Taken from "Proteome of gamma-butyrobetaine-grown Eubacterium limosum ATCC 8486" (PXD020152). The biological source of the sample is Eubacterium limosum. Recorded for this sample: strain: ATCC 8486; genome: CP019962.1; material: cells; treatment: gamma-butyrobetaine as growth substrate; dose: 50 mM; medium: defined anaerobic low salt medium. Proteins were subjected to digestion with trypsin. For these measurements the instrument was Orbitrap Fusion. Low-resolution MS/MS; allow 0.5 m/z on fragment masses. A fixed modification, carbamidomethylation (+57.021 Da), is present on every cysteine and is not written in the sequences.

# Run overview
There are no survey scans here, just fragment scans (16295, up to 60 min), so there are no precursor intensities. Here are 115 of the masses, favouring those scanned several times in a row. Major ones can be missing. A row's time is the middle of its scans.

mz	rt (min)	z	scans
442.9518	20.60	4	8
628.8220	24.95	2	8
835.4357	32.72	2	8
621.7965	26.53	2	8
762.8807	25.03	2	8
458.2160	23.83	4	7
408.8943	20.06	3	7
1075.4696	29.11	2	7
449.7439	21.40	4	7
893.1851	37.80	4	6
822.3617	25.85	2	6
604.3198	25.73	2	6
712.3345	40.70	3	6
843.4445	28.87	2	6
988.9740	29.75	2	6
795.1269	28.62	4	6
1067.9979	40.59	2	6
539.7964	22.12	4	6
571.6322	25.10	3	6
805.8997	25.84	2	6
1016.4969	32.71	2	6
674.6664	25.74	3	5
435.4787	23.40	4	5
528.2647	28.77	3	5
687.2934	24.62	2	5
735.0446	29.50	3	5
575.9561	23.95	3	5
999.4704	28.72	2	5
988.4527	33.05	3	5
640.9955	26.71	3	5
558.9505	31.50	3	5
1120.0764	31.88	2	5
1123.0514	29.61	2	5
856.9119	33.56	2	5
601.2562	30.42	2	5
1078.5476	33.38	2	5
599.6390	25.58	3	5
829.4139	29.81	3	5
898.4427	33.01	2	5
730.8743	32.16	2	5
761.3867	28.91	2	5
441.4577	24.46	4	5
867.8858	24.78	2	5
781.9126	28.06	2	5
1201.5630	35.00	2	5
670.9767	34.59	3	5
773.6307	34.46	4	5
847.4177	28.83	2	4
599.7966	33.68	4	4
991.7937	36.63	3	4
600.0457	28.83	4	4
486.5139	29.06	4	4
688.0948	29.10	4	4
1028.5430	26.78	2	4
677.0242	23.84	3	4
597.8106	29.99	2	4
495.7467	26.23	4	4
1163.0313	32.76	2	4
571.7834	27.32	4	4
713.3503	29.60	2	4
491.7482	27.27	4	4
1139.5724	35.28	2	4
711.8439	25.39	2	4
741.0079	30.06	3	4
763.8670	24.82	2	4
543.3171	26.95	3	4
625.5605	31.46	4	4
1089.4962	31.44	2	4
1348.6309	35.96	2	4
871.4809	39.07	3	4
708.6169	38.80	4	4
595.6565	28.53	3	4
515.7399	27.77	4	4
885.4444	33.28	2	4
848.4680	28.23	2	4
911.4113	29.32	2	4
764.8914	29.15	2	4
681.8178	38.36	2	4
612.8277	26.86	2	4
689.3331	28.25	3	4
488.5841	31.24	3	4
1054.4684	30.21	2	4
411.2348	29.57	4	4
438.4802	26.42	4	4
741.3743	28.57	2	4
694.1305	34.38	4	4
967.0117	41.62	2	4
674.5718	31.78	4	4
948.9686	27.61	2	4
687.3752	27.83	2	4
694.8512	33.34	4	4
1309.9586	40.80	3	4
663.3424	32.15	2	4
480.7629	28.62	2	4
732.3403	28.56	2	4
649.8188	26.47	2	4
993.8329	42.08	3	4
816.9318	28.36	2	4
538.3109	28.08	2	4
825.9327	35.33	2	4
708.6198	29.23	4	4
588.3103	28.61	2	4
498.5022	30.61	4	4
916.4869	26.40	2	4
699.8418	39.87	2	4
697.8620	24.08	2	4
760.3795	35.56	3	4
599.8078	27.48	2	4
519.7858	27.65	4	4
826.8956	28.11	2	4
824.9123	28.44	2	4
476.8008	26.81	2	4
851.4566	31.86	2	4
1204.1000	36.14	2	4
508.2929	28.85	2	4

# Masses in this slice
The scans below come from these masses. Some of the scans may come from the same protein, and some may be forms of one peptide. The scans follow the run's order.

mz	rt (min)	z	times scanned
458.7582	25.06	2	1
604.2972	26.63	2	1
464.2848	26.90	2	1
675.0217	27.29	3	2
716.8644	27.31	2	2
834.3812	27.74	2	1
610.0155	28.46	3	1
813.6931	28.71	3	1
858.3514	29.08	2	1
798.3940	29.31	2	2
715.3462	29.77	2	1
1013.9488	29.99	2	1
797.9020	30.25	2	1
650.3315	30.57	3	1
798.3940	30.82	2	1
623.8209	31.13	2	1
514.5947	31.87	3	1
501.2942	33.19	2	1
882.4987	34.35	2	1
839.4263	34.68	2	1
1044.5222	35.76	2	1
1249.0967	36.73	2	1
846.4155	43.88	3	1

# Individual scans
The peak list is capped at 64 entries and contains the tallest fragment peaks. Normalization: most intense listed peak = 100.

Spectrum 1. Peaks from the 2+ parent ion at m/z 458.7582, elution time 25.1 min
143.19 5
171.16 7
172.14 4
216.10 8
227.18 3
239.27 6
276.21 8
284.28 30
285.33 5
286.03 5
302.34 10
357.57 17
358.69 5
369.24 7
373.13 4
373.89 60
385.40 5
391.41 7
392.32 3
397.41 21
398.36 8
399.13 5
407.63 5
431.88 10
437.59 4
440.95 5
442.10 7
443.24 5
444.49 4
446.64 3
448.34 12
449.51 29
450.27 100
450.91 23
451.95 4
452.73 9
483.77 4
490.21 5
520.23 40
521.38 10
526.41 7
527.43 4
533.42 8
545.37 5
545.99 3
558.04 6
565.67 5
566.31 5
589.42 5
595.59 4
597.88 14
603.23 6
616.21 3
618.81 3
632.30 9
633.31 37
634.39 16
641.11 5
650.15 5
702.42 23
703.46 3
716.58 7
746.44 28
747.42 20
Best match: GIILEDTR [firm]
Fragment ions: a2 143.19 | b2 171.16 | y2 276.21 | b3 284.28 | y6^2 373.89 | b4 397.41 | b4+i 398.36 | y4 520.23 | y4+i 521.38 | b5 526.41 | y5 633.31 | y5+i 634.39 | y6 746.44

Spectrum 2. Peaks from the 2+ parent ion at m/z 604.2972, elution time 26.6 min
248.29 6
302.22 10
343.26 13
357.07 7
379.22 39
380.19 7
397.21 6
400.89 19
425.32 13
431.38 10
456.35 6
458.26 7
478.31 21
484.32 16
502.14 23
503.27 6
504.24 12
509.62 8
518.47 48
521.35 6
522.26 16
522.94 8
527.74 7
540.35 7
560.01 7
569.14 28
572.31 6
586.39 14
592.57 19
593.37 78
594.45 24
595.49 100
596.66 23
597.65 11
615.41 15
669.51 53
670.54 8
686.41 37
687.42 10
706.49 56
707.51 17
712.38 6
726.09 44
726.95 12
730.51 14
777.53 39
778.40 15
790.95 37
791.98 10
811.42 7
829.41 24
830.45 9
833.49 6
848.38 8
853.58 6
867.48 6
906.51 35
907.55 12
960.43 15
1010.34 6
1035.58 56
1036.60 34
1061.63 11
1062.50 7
Best match: TAEEALDVMTK [firm]
Fragment ions: y2 248.29 | b3 302.22 | y3 379.22 | y3+i 380.19 | b4 431.38 | y4 478.31 | b5-18 484.32 | b5 502.14 | b5+i 503.27 | y9^2 518.47 | y5 593.37 | y5+i 594.45 | precursor-18^2 595.49 | b6 615.41 | y6 706.49 | y6+i 707.51 | b7-18 712.38 | b7 730.51 | y7 777.53 | y7+i 778.40 | b8-18 811.42 | b8 829.41 | b8+i 830.45 | y8 906.51 | y8+i 907.55 | b9 960.43 | y9 1035.58 | y9+i 1036.60 | b10 1061.63 | b10+i 1062.50

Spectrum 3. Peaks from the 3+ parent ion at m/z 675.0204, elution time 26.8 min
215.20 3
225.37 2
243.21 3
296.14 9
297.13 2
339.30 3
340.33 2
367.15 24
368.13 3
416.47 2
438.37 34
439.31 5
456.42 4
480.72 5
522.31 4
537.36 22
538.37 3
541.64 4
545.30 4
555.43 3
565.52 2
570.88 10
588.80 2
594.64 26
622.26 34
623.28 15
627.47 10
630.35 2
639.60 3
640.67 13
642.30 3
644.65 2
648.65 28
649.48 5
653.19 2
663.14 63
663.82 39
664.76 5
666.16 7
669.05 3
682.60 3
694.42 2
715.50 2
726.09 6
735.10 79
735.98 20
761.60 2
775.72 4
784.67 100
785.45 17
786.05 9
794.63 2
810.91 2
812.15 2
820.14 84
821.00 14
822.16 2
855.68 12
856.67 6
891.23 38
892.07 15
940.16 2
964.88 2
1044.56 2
Best match: EIAAAVNTPLVLHGGSSSGDK [firm]
Fragment ions: a2 215.20 | b2 243.21 | b3-18 296.14 | b4-18 367.15 | b4-18+i 368.13 | b5-18 438.37 | b5-18+i 439.31 | b5 456.42 | y11^2 522.31 | b6-18 537.36 | b6-18+i 538.37 | b6 555.43 | y18^3 570.88 | y19^3 594.64 | y13^2 627.47 | y15^2 735.10 | y16^2 784.67 | y17^2 820.14 | y18^2 855.68 | y19^2 891.23

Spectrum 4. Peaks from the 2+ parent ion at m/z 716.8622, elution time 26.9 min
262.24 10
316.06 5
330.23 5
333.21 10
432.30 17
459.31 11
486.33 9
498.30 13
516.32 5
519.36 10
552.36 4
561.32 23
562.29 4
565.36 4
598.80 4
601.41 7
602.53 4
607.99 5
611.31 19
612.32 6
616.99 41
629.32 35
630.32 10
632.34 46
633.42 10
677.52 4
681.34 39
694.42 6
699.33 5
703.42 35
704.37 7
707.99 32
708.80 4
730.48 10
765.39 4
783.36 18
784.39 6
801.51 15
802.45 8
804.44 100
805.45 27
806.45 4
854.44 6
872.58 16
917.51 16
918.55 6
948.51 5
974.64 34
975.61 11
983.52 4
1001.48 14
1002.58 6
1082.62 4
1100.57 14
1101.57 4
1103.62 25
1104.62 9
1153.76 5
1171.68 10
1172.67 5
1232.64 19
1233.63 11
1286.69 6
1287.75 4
Best match: SIEEGITAAEVADK [firm]
Fragment ions: y2 262.24 | b3 330.23 | y3 333.21 | y4 432.30 | b4 or y9^2 459.31 | b5-18 498.30 | b5 516.32 | y11^2 552.36 | y5 561.32 | y5+i 562.29 | a6 601.41 | b6-18 611.31 | y12^2 616.99 | b6 629.32 | b6+i 630.32 | y6 632.34 | y6+i 633.42 | y7 703.42 | y7+i 704.37 | precursor-18^2 707.99 | b7 730.48 | b8-18 783.36 | b8-18+i 784.39 | b8 801.51 | b8+i 802.45 | y8 804.44 | y8+i 805.45 | b9-18 854.44 | b9 872.58 | y9 917.51 | y9+i 918.55 | y10 974.64 | y10+i 975.61 | b10-18 983.52 | b10 1001.48 | b10+i 1002.58 | b11-18 1082.62 | b11 1100.57 | b11+i 1101.57 | y11 1103.62 | y11+i 1104.62 | b12 1171.68 | b12+i 1172.67 | y12 1232.64 | y12+i 1233.63 | b13 1286.69 | b13+i 1287.75

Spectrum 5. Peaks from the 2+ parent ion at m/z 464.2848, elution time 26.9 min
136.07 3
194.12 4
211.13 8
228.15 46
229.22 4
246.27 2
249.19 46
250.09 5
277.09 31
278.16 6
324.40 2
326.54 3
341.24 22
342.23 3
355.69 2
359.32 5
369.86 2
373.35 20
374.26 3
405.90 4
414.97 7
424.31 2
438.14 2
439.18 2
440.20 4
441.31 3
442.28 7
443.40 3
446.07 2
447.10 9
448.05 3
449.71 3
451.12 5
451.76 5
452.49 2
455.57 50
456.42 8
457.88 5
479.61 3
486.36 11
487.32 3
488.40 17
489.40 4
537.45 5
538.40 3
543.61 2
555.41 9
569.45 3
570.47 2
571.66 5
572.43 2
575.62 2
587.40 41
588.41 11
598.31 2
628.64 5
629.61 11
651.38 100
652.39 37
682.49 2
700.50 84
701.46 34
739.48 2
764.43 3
Best match: VQLTLPTR [firm]
Fragment ions: b2-17 211.13 | b2 228.15 | b3 341.24 | y3 373.35 | y3+i 374.26 | b4-18 424.31 | b4 442.28 | precursor-18^2 455.57 | y4 486.36 | y4+i 487.32 | b5-18 537.45 | b5 555.41 | y5-18 569.45 | y5 587.40 | y5+i 588.41 | y6-18 682.49 | y6 700.50 | y6+i 701.46

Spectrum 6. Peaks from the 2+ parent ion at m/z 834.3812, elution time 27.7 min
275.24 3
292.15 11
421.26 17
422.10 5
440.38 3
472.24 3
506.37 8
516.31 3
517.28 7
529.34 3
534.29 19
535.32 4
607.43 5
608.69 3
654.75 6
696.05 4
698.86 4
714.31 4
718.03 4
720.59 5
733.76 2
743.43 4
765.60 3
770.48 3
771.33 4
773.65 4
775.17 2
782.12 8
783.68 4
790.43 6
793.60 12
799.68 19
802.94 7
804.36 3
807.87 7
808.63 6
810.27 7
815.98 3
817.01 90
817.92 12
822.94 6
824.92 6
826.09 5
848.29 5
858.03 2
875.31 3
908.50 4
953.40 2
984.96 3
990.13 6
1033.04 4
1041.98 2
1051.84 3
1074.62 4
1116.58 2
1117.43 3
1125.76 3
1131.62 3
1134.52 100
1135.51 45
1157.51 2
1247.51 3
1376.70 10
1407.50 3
Best match: YQEIPEDGETPFSR [firm]
Fragment ions: b2-17 275.24 | b2 292.15 | b3 421.26 | b3+i 422.10 | b4-18 516.31 | b4-17 517.28 | b4 534.29 | b4+i 535.32 | y5 607.43 | b6-17 743.43 | y7 793.60 | b7 875.31 | y8 908.50 | y10-18 1116.58 | y10 1134.52 | y10+i 1135.51 | y12 1376.70

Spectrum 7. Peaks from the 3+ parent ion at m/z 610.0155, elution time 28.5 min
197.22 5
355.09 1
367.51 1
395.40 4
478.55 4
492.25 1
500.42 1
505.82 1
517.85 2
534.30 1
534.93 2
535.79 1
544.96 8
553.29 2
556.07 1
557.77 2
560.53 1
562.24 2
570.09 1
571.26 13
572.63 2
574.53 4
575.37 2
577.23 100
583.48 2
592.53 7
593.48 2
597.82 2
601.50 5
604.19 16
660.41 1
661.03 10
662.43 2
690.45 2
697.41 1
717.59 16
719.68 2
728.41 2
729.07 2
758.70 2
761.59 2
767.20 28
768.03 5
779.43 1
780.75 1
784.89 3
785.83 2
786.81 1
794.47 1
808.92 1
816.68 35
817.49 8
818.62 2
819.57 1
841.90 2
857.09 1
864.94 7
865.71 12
Best match: VPVVLHLDHGATSELIK [firm]
Fragment ions: b2 197.22 | b4 395.40 | y9^2 478.55 | y16^3 577.23 | y11-18^2 583.48 | y11^2 592.53 | precursor-18^3 604.19 | y12^2 661.03 | y6 690.45 | y13^2 717.59 | b14^2 728.41 | b7 758.70 | y14^2 767.20 | y15^2 816.68

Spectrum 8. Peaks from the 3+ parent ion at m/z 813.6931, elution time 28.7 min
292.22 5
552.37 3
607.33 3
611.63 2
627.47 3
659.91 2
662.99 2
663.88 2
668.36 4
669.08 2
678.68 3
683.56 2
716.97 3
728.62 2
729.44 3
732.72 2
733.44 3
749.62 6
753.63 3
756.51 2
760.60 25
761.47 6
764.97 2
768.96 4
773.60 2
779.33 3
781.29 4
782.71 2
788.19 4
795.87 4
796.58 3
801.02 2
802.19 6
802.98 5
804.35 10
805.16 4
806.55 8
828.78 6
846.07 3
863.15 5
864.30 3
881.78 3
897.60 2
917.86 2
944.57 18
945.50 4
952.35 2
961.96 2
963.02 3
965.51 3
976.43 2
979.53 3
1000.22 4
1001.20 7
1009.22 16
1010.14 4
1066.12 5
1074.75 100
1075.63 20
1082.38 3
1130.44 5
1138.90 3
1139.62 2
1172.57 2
Best match: YQMEYLFENNKTEAASEDEK [firm]
Fragment ions: b2 292.22 | b4 552.37 | y5 607.33 | y7 749.62 | y14^2 806.55 | y15^2 863.15 | b14^2 881.78 | y16^2 944.57 | y9 979.53 | y17^2 1009.22 | y18^2 1074.75

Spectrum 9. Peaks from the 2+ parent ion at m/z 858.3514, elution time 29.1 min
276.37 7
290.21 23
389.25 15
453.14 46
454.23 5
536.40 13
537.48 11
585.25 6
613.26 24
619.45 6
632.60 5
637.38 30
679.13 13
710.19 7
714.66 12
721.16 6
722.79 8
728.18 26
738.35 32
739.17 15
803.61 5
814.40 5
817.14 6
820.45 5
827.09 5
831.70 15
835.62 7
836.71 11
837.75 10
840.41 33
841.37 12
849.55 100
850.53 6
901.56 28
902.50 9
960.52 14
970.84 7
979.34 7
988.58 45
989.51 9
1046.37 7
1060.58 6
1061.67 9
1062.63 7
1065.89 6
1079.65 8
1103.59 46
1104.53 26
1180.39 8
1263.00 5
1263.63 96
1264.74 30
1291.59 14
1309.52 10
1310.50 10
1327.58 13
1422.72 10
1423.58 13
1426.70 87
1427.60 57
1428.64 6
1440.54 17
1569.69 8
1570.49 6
Best match: CEYCDSYTTFIEK [firm]
Fragment ions: y2 276.37 | b2 290.21 | y3 389.25 | b3 453.14 | b3+i 454.23 | y4 536.40 | a4 585.25 | b4 613.26 | y5-18 619.45 | y10^2 632.60 | y5 637.38 | b5-18 710.19 | b5 728.18 | y6 738.35 | y6+i 739.17 | precursor-18^2 849.55 | y7 901.56 | y7+i 902.50 | y8 988.58 | y8+i 989.51 | y9 1103.59 | y9+i 1104.53 | b9 1180.39 | y10 1263.63 | y10+i 1264.74 | b10-18 1309.52 | b10-18+i 1310.50 | b10 1327.58 | y11 1426.70 | y11+i 1427.60 | b11 1440.54 | b12 1569.69 | b12+i 1570.49

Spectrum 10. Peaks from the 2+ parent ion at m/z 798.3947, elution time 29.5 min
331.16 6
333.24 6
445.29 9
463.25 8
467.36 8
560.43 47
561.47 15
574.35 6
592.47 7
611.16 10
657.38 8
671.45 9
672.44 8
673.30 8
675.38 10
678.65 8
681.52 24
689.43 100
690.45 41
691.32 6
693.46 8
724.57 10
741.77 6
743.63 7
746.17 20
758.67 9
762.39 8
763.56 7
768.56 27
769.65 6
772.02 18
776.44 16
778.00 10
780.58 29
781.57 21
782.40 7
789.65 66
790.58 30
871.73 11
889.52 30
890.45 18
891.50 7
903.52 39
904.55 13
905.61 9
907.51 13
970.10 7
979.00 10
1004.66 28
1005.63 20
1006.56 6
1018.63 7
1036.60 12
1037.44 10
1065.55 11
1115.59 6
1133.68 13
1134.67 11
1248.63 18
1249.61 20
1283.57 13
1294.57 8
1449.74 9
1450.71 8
Best match: FSIDETTIEN[+0.9840]NALK [tentative]; else FSIDETTIENN[+0.9840]ALK [tentative]
Fragment ions under the best match: b4-18 or y4 445.29 | b4 463.25 | y5 560.43 | y5+i 561.47 | b5-18 574.35 | b5 592.47 | y6-18 671.45 | b6-18 675.38 | y12^2 681.52 | y6 689.43 | y6+i 690.45 | b6 693.46 | b7-18 776.44 | precursor-18^2 789.65 | b8-18 889.52 | b8-18+i 890.45 | y8 903.52 | y8+i 904.55 | b8 907.51 | y9 1004.66 | y9+i 1005.63 | b9-18 1018.63 | b9 1036.60 | b9+i 1037.44 | y10-18 1115.59 | y10 1133.68 | y10+i 1134.67 | y11 or b11-17 1248.63 | b13 1449.74 | b13+i 1450.71

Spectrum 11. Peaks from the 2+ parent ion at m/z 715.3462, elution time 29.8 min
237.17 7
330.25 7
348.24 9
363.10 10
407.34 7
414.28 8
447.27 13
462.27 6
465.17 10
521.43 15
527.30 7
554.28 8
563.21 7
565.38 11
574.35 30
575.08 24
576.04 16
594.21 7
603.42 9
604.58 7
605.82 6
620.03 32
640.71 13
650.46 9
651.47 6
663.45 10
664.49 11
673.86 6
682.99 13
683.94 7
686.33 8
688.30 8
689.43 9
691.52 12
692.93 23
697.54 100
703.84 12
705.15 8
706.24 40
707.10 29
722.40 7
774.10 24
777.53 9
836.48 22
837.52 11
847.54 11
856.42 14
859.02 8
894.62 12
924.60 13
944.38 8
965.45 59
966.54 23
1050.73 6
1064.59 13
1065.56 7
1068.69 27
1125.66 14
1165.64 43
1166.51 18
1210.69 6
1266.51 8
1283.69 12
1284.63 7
Best match: YTTVEDAENFIK [firm]
Fragment ions: a2 237.17 | b3-18 348.24 | y3 407.34 | b4-18 447.27 | b4 465.17 | y4 521.43 | b5 594.21 | y5 650.46 | precursor-18^2 706.24 | y7 836.48 | y7+i 837.52 | y8 965.45 | y8+i 966.54 | y9 1064.59 | y9+i 1065.56 | y10 1165.64 | y10+i 1166.51 | b11-17 or y11 1266.51 | b11 1283.69 | b11+i 1284.63

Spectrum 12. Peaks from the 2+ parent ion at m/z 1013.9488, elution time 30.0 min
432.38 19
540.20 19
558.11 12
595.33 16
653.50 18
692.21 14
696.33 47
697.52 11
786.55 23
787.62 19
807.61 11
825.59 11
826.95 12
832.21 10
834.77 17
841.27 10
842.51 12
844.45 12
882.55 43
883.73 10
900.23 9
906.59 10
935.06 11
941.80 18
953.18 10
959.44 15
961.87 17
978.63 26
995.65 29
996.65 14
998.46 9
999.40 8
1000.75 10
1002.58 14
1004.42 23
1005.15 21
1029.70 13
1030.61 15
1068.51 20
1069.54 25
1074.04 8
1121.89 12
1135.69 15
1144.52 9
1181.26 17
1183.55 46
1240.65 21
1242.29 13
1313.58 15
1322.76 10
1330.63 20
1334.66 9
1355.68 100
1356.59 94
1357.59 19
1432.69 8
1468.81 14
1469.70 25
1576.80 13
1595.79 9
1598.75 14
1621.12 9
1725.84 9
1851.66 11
Best match: SLLDEIN[+0.9840]GDADGETYEQR isolated at M+1 [good]
Fragment ions: y3 432.38 | y4 595.33 | b6-18 653.50 | y5 696.33 | y5+i 697.52 | b7 786.55 | b8-18 or y6 825.59 | y7 882.55 | y7+i 883.73 | precursor-18^2 1004.42 | b10 1029.70 | y9 1068.51 | b11 1144.52 | y10 1183.55 | y11 1240.65 | b13-17 1313.58 | b13 1330.63 | y12 1355.68 | y12+i 1356.59 | y13 1468.81 | b15-18 1576.80

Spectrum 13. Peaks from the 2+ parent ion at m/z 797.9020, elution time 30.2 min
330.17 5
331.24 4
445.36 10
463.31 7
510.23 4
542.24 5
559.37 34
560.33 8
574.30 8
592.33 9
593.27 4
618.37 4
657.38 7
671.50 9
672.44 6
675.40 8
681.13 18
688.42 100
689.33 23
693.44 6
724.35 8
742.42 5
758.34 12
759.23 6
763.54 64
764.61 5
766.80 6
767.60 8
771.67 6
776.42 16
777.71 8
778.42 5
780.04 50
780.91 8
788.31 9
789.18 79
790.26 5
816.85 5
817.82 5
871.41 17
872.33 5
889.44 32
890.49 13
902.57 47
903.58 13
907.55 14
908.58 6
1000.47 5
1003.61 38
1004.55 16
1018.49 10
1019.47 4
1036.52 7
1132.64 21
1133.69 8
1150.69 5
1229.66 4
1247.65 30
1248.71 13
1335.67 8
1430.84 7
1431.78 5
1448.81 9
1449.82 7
Best match: FSIDETTIENNALK [firm]
Fragment ions: b3-18 330.17 | y4 445.36 | b4 463.31 | y5 559.37 | y5+i 560.33 | b5-18 574.30 | b5 592.33 | b5+i 593.27 | y6-17 671.50 | b6-18 675.40 | y12^2 681.13 | y6 688.42 | y6+i 689.33 | b6 693.44 | y13^2 724.35 | b7-18 776.42 | precursor-18^2 789.18 | b8-18 889.44 | b8-18+i 890.49 | y8 902.57 | y8+i 903.58 | b8 907.55 | b8+i 908.58 | y9 1003.61 | y9+i 1004.55 | b9-18 1018.49 | b9-18+i 1019.47 | b9 1036.52 | y10 1132.64 | y10+i 1133.69 | b10 1150.69 | y11-18 1229.66 | y11 1247.65 | y11+i 1248.71 | b12 1335.67 | b13 1448.81 | b13+i 1449.82

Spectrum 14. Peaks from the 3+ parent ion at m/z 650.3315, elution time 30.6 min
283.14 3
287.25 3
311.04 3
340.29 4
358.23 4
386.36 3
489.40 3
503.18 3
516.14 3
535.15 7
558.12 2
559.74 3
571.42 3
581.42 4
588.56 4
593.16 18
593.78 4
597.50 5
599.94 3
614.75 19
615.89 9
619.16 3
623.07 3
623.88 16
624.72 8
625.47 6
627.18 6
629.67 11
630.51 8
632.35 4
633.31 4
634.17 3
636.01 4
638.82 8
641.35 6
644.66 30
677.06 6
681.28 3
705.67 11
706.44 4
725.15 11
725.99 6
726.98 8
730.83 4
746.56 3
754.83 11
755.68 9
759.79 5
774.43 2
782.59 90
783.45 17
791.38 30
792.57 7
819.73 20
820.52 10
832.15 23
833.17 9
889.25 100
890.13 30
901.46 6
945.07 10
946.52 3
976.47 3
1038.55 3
Best match: ATNVDSLAISIGTAHGMYK [firm]
Fragment ions: b3 287.25 | y9^2 489.40 | y17^3 593.16 | precursor-18^3 644.66 | y14^2 725.15 | b16^2 754.83 | y15^2 782.59 | y16^2 832.15 | y17^2 889.25

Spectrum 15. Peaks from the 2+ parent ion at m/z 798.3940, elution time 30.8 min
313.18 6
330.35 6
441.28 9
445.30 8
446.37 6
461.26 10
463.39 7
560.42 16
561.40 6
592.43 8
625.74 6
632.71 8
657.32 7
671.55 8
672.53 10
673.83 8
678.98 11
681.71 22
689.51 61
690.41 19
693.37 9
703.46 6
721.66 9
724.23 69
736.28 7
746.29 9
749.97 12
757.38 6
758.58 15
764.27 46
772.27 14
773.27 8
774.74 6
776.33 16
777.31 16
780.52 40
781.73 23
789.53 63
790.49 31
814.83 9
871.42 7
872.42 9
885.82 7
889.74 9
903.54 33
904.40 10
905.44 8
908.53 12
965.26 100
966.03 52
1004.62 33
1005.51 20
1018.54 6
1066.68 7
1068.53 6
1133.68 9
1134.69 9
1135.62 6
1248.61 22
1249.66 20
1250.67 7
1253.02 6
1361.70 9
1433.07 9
Against scan 13, the neutral mass is about 0.98 Da heavier. The peaks in common include scan 13's b4, b5 and b6.
Best match: FSIDETTIENN[+0.9840]ALK [tentative]; else FSIDETTIEN[+0.9840]NALK [tentative]
Fragment ions under the best match: b3-18 330.35 | b4-18 445.30 | y4 446.37 | b4 463.39 | y5 560.42 | y5+i 561.40 | b5 592.43 | y12-18^2 or y6-17 672.53 | y12^2 681.71 | y6 689.51 | y6+i 690.41 | b6 693.37 | b7-18 776.33 | precursor-18^2 789.53 | y8 903.54 | y8+i 904.40 | y9 1004.62 | y9+i 1005.51 | b9-18 1018.54 | y10 1133.68 | y11 or b11-17 1248.61 | y12 1361.70

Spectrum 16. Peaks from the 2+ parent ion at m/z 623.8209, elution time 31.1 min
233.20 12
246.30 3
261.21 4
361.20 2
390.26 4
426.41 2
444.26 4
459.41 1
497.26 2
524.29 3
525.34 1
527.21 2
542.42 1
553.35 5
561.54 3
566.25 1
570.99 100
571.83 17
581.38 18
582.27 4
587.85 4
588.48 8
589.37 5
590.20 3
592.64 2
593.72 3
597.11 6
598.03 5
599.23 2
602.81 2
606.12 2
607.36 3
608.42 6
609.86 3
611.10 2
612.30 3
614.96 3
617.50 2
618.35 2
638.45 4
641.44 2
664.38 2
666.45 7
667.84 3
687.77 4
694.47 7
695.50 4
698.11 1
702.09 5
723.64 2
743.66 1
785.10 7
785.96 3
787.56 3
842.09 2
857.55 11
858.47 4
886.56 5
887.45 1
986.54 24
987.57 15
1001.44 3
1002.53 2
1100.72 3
Best match: FLEYIGYDVK [firm]
Fragment ions: a2 233.20 | y2 246.30 | b2 261.21 | b3 390.26 | y4 524.29 | b4 553.35 | y5 581.38 | y5+i 582.27 | precursor-18^2 614.96 | a5 638.45 | b5 666.45 | y6 694.47 | y7 857.55 | y7+i 858.47 | b7 886.56 | b7+i 887.45 | y8 986.54 | y8+i 987.57 | b8 1001.44 | b8+i 1002.53 | b9 1100.72

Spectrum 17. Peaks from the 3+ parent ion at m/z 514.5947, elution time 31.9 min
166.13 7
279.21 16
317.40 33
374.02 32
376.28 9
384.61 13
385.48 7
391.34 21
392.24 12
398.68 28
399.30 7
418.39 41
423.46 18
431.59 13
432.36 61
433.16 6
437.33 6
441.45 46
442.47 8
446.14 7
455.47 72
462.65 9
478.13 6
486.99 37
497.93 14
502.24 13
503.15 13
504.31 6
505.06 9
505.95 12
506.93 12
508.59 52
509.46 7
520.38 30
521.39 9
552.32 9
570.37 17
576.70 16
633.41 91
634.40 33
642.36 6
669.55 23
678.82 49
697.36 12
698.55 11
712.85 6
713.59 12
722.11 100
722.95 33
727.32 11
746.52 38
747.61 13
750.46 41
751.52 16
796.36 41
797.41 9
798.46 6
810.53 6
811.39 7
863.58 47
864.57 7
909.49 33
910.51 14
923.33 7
Best match: VSDHMPEIIEMIK [firm]
Fragment ions: y5^2 317.40 | y6^2 374.02 | y3 391.34 | b7^2 398.68 | b8^2 455.47 | y8^2 486.99 | precursor-18^3 508.59 | y4 520.38 | y4+i 521.39 | y9^2 or b5-18 552.32 | b5 570.37 | b10^2 576.70 | y5 633.41 | y5+i 634.40 | y11-18^2 669.55 | y11^2 678.82 | y12-18^2 712.85 | y12^2 722.11 | y6 746.52 | y6+i 747.61 | b7 796.36 | b7+i 797.41 | b8 909.49 | b8+i 910.51

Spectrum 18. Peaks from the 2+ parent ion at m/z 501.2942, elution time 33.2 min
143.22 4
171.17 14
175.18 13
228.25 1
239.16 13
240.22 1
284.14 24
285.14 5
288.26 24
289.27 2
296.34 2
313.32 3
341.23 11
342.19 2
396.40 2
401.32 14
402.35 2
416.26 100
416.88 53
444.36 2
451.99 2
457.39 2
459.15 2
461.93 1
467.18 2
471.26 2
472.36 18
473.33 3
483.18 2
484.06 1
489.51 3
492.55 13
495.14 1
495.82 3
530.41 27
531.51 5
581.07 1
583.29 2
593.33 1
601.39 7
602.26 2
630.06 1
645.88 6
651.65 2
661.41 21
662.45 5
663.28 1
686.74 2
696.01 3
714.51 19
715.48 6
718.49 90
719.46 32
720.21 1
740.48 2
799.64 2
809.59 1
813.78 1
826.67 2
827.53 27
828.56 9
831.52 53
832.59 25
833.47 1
Best match: GILGMELIR [firm]
Fragment ions: a2 143.22 | b2 171.17 | y1 175.18 | b3 284.14 | y2 288.26 | a4 313.32 | b4 341.23 | y3 401.32 | y3+i 402.35 | y7^2 416.26 | a5 444.36 | b5 472.36 | b5+i 473.33 | precursor-18^2 492.55 | y4 530.41 | y4+i 531.51 | b6 601.39 | b6+i 602.26 | y5 661.41 | y5+i 662.45 | b7 714.51 | b7+i 715.48 | y6 718.49 | y6+i 719.46 | b8 827.53 | b8+i 828.56 | y7 831.52 | y7+i 832.59

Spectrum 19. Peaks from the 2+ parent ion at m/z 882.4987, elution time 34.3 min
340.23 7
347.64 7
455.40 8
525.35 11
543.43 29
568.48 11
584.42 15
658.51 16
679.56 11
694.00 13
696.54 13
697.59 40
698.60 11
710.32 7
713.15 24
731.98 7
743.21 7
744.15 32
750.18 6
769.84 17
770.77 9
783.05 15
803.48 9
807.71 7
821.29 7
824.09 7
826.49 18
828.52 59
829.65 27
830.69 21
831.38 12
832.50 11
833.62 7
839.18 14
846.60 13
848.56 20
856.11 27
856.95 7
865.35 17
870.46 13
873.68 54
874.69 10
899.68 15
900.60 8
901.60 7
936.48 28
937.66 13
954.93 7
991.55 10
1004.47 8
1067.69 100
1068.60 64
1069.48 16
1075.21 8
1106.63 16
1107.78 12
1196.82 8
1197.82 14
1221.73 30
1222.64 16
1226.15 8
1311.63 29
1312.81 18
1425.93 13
Best match: ILLLDEPAAGLDPVATR [firm]
Fragment ions: b3 340.23 | y5-18 or y11-18^2 525.35 | y5 543.43 | b5 568.48 | y6 658.51 | b6-18 679.56 | b6 697.59 | b6+i 698.60 | y14^2 713.15 | y8 828.52 | y8+i 829.65 | precursor-18^2 873.68 | y9 899.68 | y9+i 900.60 | b9 936.48 | b9+i 937.66 | y11 1067.69 | y11+i 1068.60 | b11 1106.63 | b11+i 1107.78 | y12 1196.82 | b12 1221.73 | b12+i 1222.64 | y13 1311.63 | y13+i 1312.81

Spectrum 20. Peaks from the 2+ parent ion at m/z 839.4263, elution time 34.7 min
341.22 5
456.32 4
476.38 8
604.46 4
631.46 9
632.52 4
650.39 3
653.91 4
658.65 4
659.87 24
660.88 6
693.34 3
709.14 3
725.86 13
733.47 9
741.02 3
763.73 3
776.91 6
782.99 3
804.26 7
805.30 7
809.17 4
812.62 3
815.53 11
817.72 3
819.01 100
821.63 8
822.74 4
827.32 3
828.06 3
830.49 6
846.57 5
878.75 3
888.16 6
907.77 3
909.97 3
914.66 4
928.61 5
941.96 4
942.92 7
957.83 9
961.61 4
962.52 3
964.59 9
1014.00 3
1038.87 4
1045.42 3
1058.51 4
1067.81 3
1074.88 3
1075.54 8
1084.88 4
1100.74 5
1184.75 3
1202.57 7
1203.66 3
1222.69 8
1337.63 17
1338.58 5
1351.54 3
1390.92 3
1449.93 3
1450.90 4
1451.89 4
Best match: NLLDFNDLEQSTLR [firm]
Fragment ions: b3 341.22 | b4 456.32 | y4 476.38 | y5 604.46 | y12^2 725.86 | y6 733.47 | b7-17 815.53 | precursor-18^2 830.49 | y7 846.57 | b8-17 928.61 | y8 961.61 | y8+i 962.52 | y9-17 1058.51 | y9 1075.54 | b10 1202.57 | b10+i 1203.66 | y10 1222.69 | y11 1337.63 | y11+i 1338.58 | y12 1450.90 | y12+i 1451.89

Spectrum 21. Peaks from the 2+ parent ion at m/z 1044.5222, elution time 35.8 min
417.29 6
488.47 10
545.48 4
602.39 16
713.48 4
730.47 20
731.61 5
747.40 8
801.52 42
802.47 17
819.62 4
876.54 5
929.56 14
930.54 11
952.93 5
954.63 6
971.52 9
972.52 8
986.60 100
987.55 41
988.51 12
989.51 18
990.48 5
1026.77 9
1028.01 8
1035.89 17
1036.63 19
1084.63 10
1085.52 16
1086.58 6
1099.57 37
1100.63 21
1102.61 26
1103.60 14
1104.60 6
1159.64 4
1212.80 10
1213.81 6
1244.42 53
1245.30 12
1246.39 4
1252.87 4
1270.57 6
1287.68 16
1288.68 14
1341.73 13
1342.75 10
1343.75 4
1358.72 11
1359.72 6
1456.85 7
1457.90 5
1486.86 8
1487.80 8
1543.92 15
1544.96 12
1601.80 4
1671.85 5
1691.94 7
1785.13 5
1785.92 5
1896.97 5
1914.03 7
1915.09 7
Best match: SPVNFSDELLGQAQNALER [firm]
Fragment ions: y3 417.29 | y4 488.47 | b5 545.48 | y5 602.39 | y6-17 713.48 | y6 730.47 | y6+i 731.61 | b7 747.40 | y7 801.52 | y7+i 802.47 | b8 876.54 | y8 929.56 | b9-18 971.52 | y9 986.60 | y9+i 987.55 | b9 989.51 | b9+i 990.48 | precursor-18^2 1035.89 | b10-18 1084.63 | b10-17 1085.52 | b10-17+i 1086.58 | y10 1099.57 | y10+i 1100.63 | b10 1102.61 | b10+i 1103.60 | b11 1159.64 | y11 1212.80 | y11+i 1213.81 | b12-17 1270.57 | b12 1287.68 | b12+i 1288.68 | y12 1341.73 | y12+i 1342.75 | b13 1358.72 | b13+i 1359.72 | y13 1456.85 | y13+i 1457.90 | b14 1486.86 | b14+i 1487.80 | y14 1543.92 | y14+i 1544.96 | b16 1671.85 | b17 1785.13 | b18-17 1896.97 | b18 1914.03 | b18+i 1915.09

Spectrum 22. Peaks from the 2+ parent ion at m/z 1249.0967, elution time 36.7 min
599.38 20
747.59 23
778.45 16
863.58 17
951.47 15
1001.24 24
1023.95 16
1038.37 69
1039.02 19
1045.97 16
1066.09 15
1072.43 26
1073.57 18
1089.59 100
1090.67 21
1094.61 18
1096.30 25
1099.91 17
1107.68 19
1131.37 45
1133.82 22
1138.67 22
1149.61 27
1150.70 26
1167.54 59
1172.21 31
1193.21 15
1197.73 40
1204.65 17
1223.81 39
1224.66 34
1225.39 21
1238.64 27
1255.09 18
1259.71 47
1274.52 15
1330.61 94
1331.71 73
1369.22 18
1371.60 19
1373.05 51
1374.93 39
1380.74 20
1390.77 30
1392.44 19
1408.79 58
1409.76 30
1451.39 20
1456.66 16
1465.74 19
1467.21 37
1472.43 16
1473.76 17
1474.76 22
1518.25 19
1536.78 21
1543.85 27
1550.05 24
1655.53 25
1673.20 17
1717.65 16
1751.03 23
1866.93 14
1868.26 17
Best match: AEVTDFYQNVAGIQVDDALWDK [good]
Fragment ions: y9 1089.59 | y9+i 1090.67 | b10-18 1149.61 | b10 1167.54 | b11 1238.64 | y11 1259.71 | y12 1330.61 | y12+i 1331.71 | a13 1380.74 | b13-18 1390.77 | b13 1408.79 | b13+i 1409.76 | b14 1536.78 | y14 1543.85 | b16 1751.03

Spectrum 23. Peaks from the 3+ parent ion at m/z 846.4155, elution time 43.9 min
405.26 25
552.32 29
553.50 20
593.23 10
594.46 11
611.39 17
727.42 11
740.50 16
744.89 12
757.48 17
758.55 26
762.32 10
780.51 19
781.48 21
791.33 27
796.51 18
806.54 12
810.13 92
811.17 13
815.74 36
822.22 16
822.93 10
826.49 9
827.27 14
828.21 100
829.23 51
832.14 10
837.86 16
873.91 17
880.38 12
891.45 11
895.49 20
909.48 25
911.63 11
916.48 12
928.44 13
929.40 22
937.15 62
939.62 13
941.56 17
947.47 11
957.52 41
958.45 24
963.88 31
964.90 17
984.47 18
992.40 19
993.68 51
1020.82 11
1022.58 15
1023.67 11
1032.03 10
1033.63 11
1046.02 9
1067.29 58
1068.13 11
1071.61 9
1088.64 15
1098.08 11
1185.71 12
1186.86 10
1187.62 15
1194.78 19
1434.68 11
Best match: LGNETELSIMVQEALEDLFEEK [firm]
Fragment ions: y3 405.26 | y4 552.32 | b11^2 594.46 | b7 757.48 | b14^2 758.55 | y6 780.51 | b8-18 826.49 | y7 909.48 | b17^2 937.15 | y16^2 947.47 | b9 957.52 | b9+i 958.45 | b18^2 993.68 | y8 1022.58 | y8+i 1023.67 | b19^2 1067.29 | b10 1088.64 | b11 1187.62

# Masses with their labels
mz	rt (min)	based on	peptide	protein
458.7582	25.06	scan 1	GIILEDTR	cysS
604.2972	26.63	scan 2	TAEEALDVMTK	Dipeptidase (A0AAC9W4N5)
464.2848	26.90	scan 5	VQLTLPTR	Aspartate carbamoyltransferase regulatory subunit (A0AAC9W2N8)
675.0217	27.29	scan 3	EIAAAVNTPLVLHGGSSSGDK	Class II fructose-bisphosphate aldolase (A0ABT5UMJ7)
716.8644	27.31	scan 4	SIEEGITAAEVADK	cysS
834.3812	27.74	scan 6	YQEIPEDGETPFSR	addA
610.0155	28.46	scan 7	VPVVLHLDHGATSELIK	Class II fructose-bisphosphate aldolase (A0ABT5UMJ7)
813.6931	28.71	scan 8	YQMEYLFENNKTEAASEDEK	cysS
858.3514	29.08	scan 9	CEYCDSYTTFIEK	Aspartate carbamoyltransferase regulatory subunit (A0AAC9W2N8)
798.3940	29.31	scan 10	FSIDETTIEN[+0.9840]NALK (site uncertain)	Uncharacterized protein (A0AAC9W4M0)
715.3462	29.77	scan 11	YTTVEDAENFIK	Class II fructose-bisphosphate aldolase (A0ABT5UMJ7)
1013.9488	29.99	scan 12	SLLDEIN[+0.9840]GDADGETYEQR isolated at M+1	Dipeptidase (A0AAC9W4N5)
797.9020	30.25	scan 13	FSIDETTIENNALK	Uncharacterized protein (A0AAC9W4M0)
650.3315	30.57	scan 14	ATNVDSLAISIGTAHGMYK	Class II fructose-bisphosphate aldolase (A0ABT5UMJ7)
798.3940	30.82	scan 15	FSIDETTIENN[+0.9840]ALK (site uncertain)	Uncharacterized protein (A0AAC9W4M0)
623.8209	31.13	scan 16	FLEYIGYDVK	cysS
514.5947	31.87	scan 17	VSDHMPEIIEMIK	cysS
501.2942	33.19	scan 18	GILGMELIR	Dipeptidase (A0AAC9W4N5)
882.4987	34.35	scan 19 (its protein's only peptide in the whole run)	ILLLDEPAAGLDPVATR	ABC transporter (A0AAC9QR76) (rests on one peptide)
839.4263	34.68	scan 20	NLLDFNDLEQSTLR	addA
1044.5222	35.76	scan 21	SPVNFSDELLGQAQNALER	cysS
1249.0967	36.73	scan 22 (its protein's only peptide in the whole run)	AEVTDFYQNVAGIQVDDALWDK	Fe/B12 periplasmic-binding domain-containing protein (A0AAC9W272) (rests on one peptide)
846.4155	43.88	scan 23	LGNETELSIMVQEALEDLFEEK	addA

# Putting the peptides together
- Scans 1, 4, 8, 16, 17 and 21: 6 peptides of Cysteine--tRNA ligase (cysS, A0AAC9QVI0). These scans cover residues 52-61, 77-90, 113-125, 298-316, 322-341 and 450-457 of its 465 residues.
- Scans 2, 12 and 18: 3 peptides of Dipeptidase (B2M23_18215, A0AAC9W4N5). These scans cover residues 111-119, 127-137 and 389-406 of its 472 residues.
- Scans 3, 7, 11 and 14: 4 peptides of Class II fructose-bisphosphate aldolase (PTZ04_06885, A0ABT5UMJ7). These scans cover residues 75-91, 154-184 and 196-216 of its 280 residues.
- Scans 5 and 9: 2 peptides of Aspartate carbamoyltransferase regulatory subunit (B2M23_05790, A0AAC9W2N8). These scans cover residues 88-95 and 131-143 of its 143 residues.
- Scans 6, 20 and 23: 3 peptides of ATP-dependent helicase/nuclease subunit A (addA, A0ABT5UPG0). These scans cover residues 123-158 and 356-369 of its 1190 residues.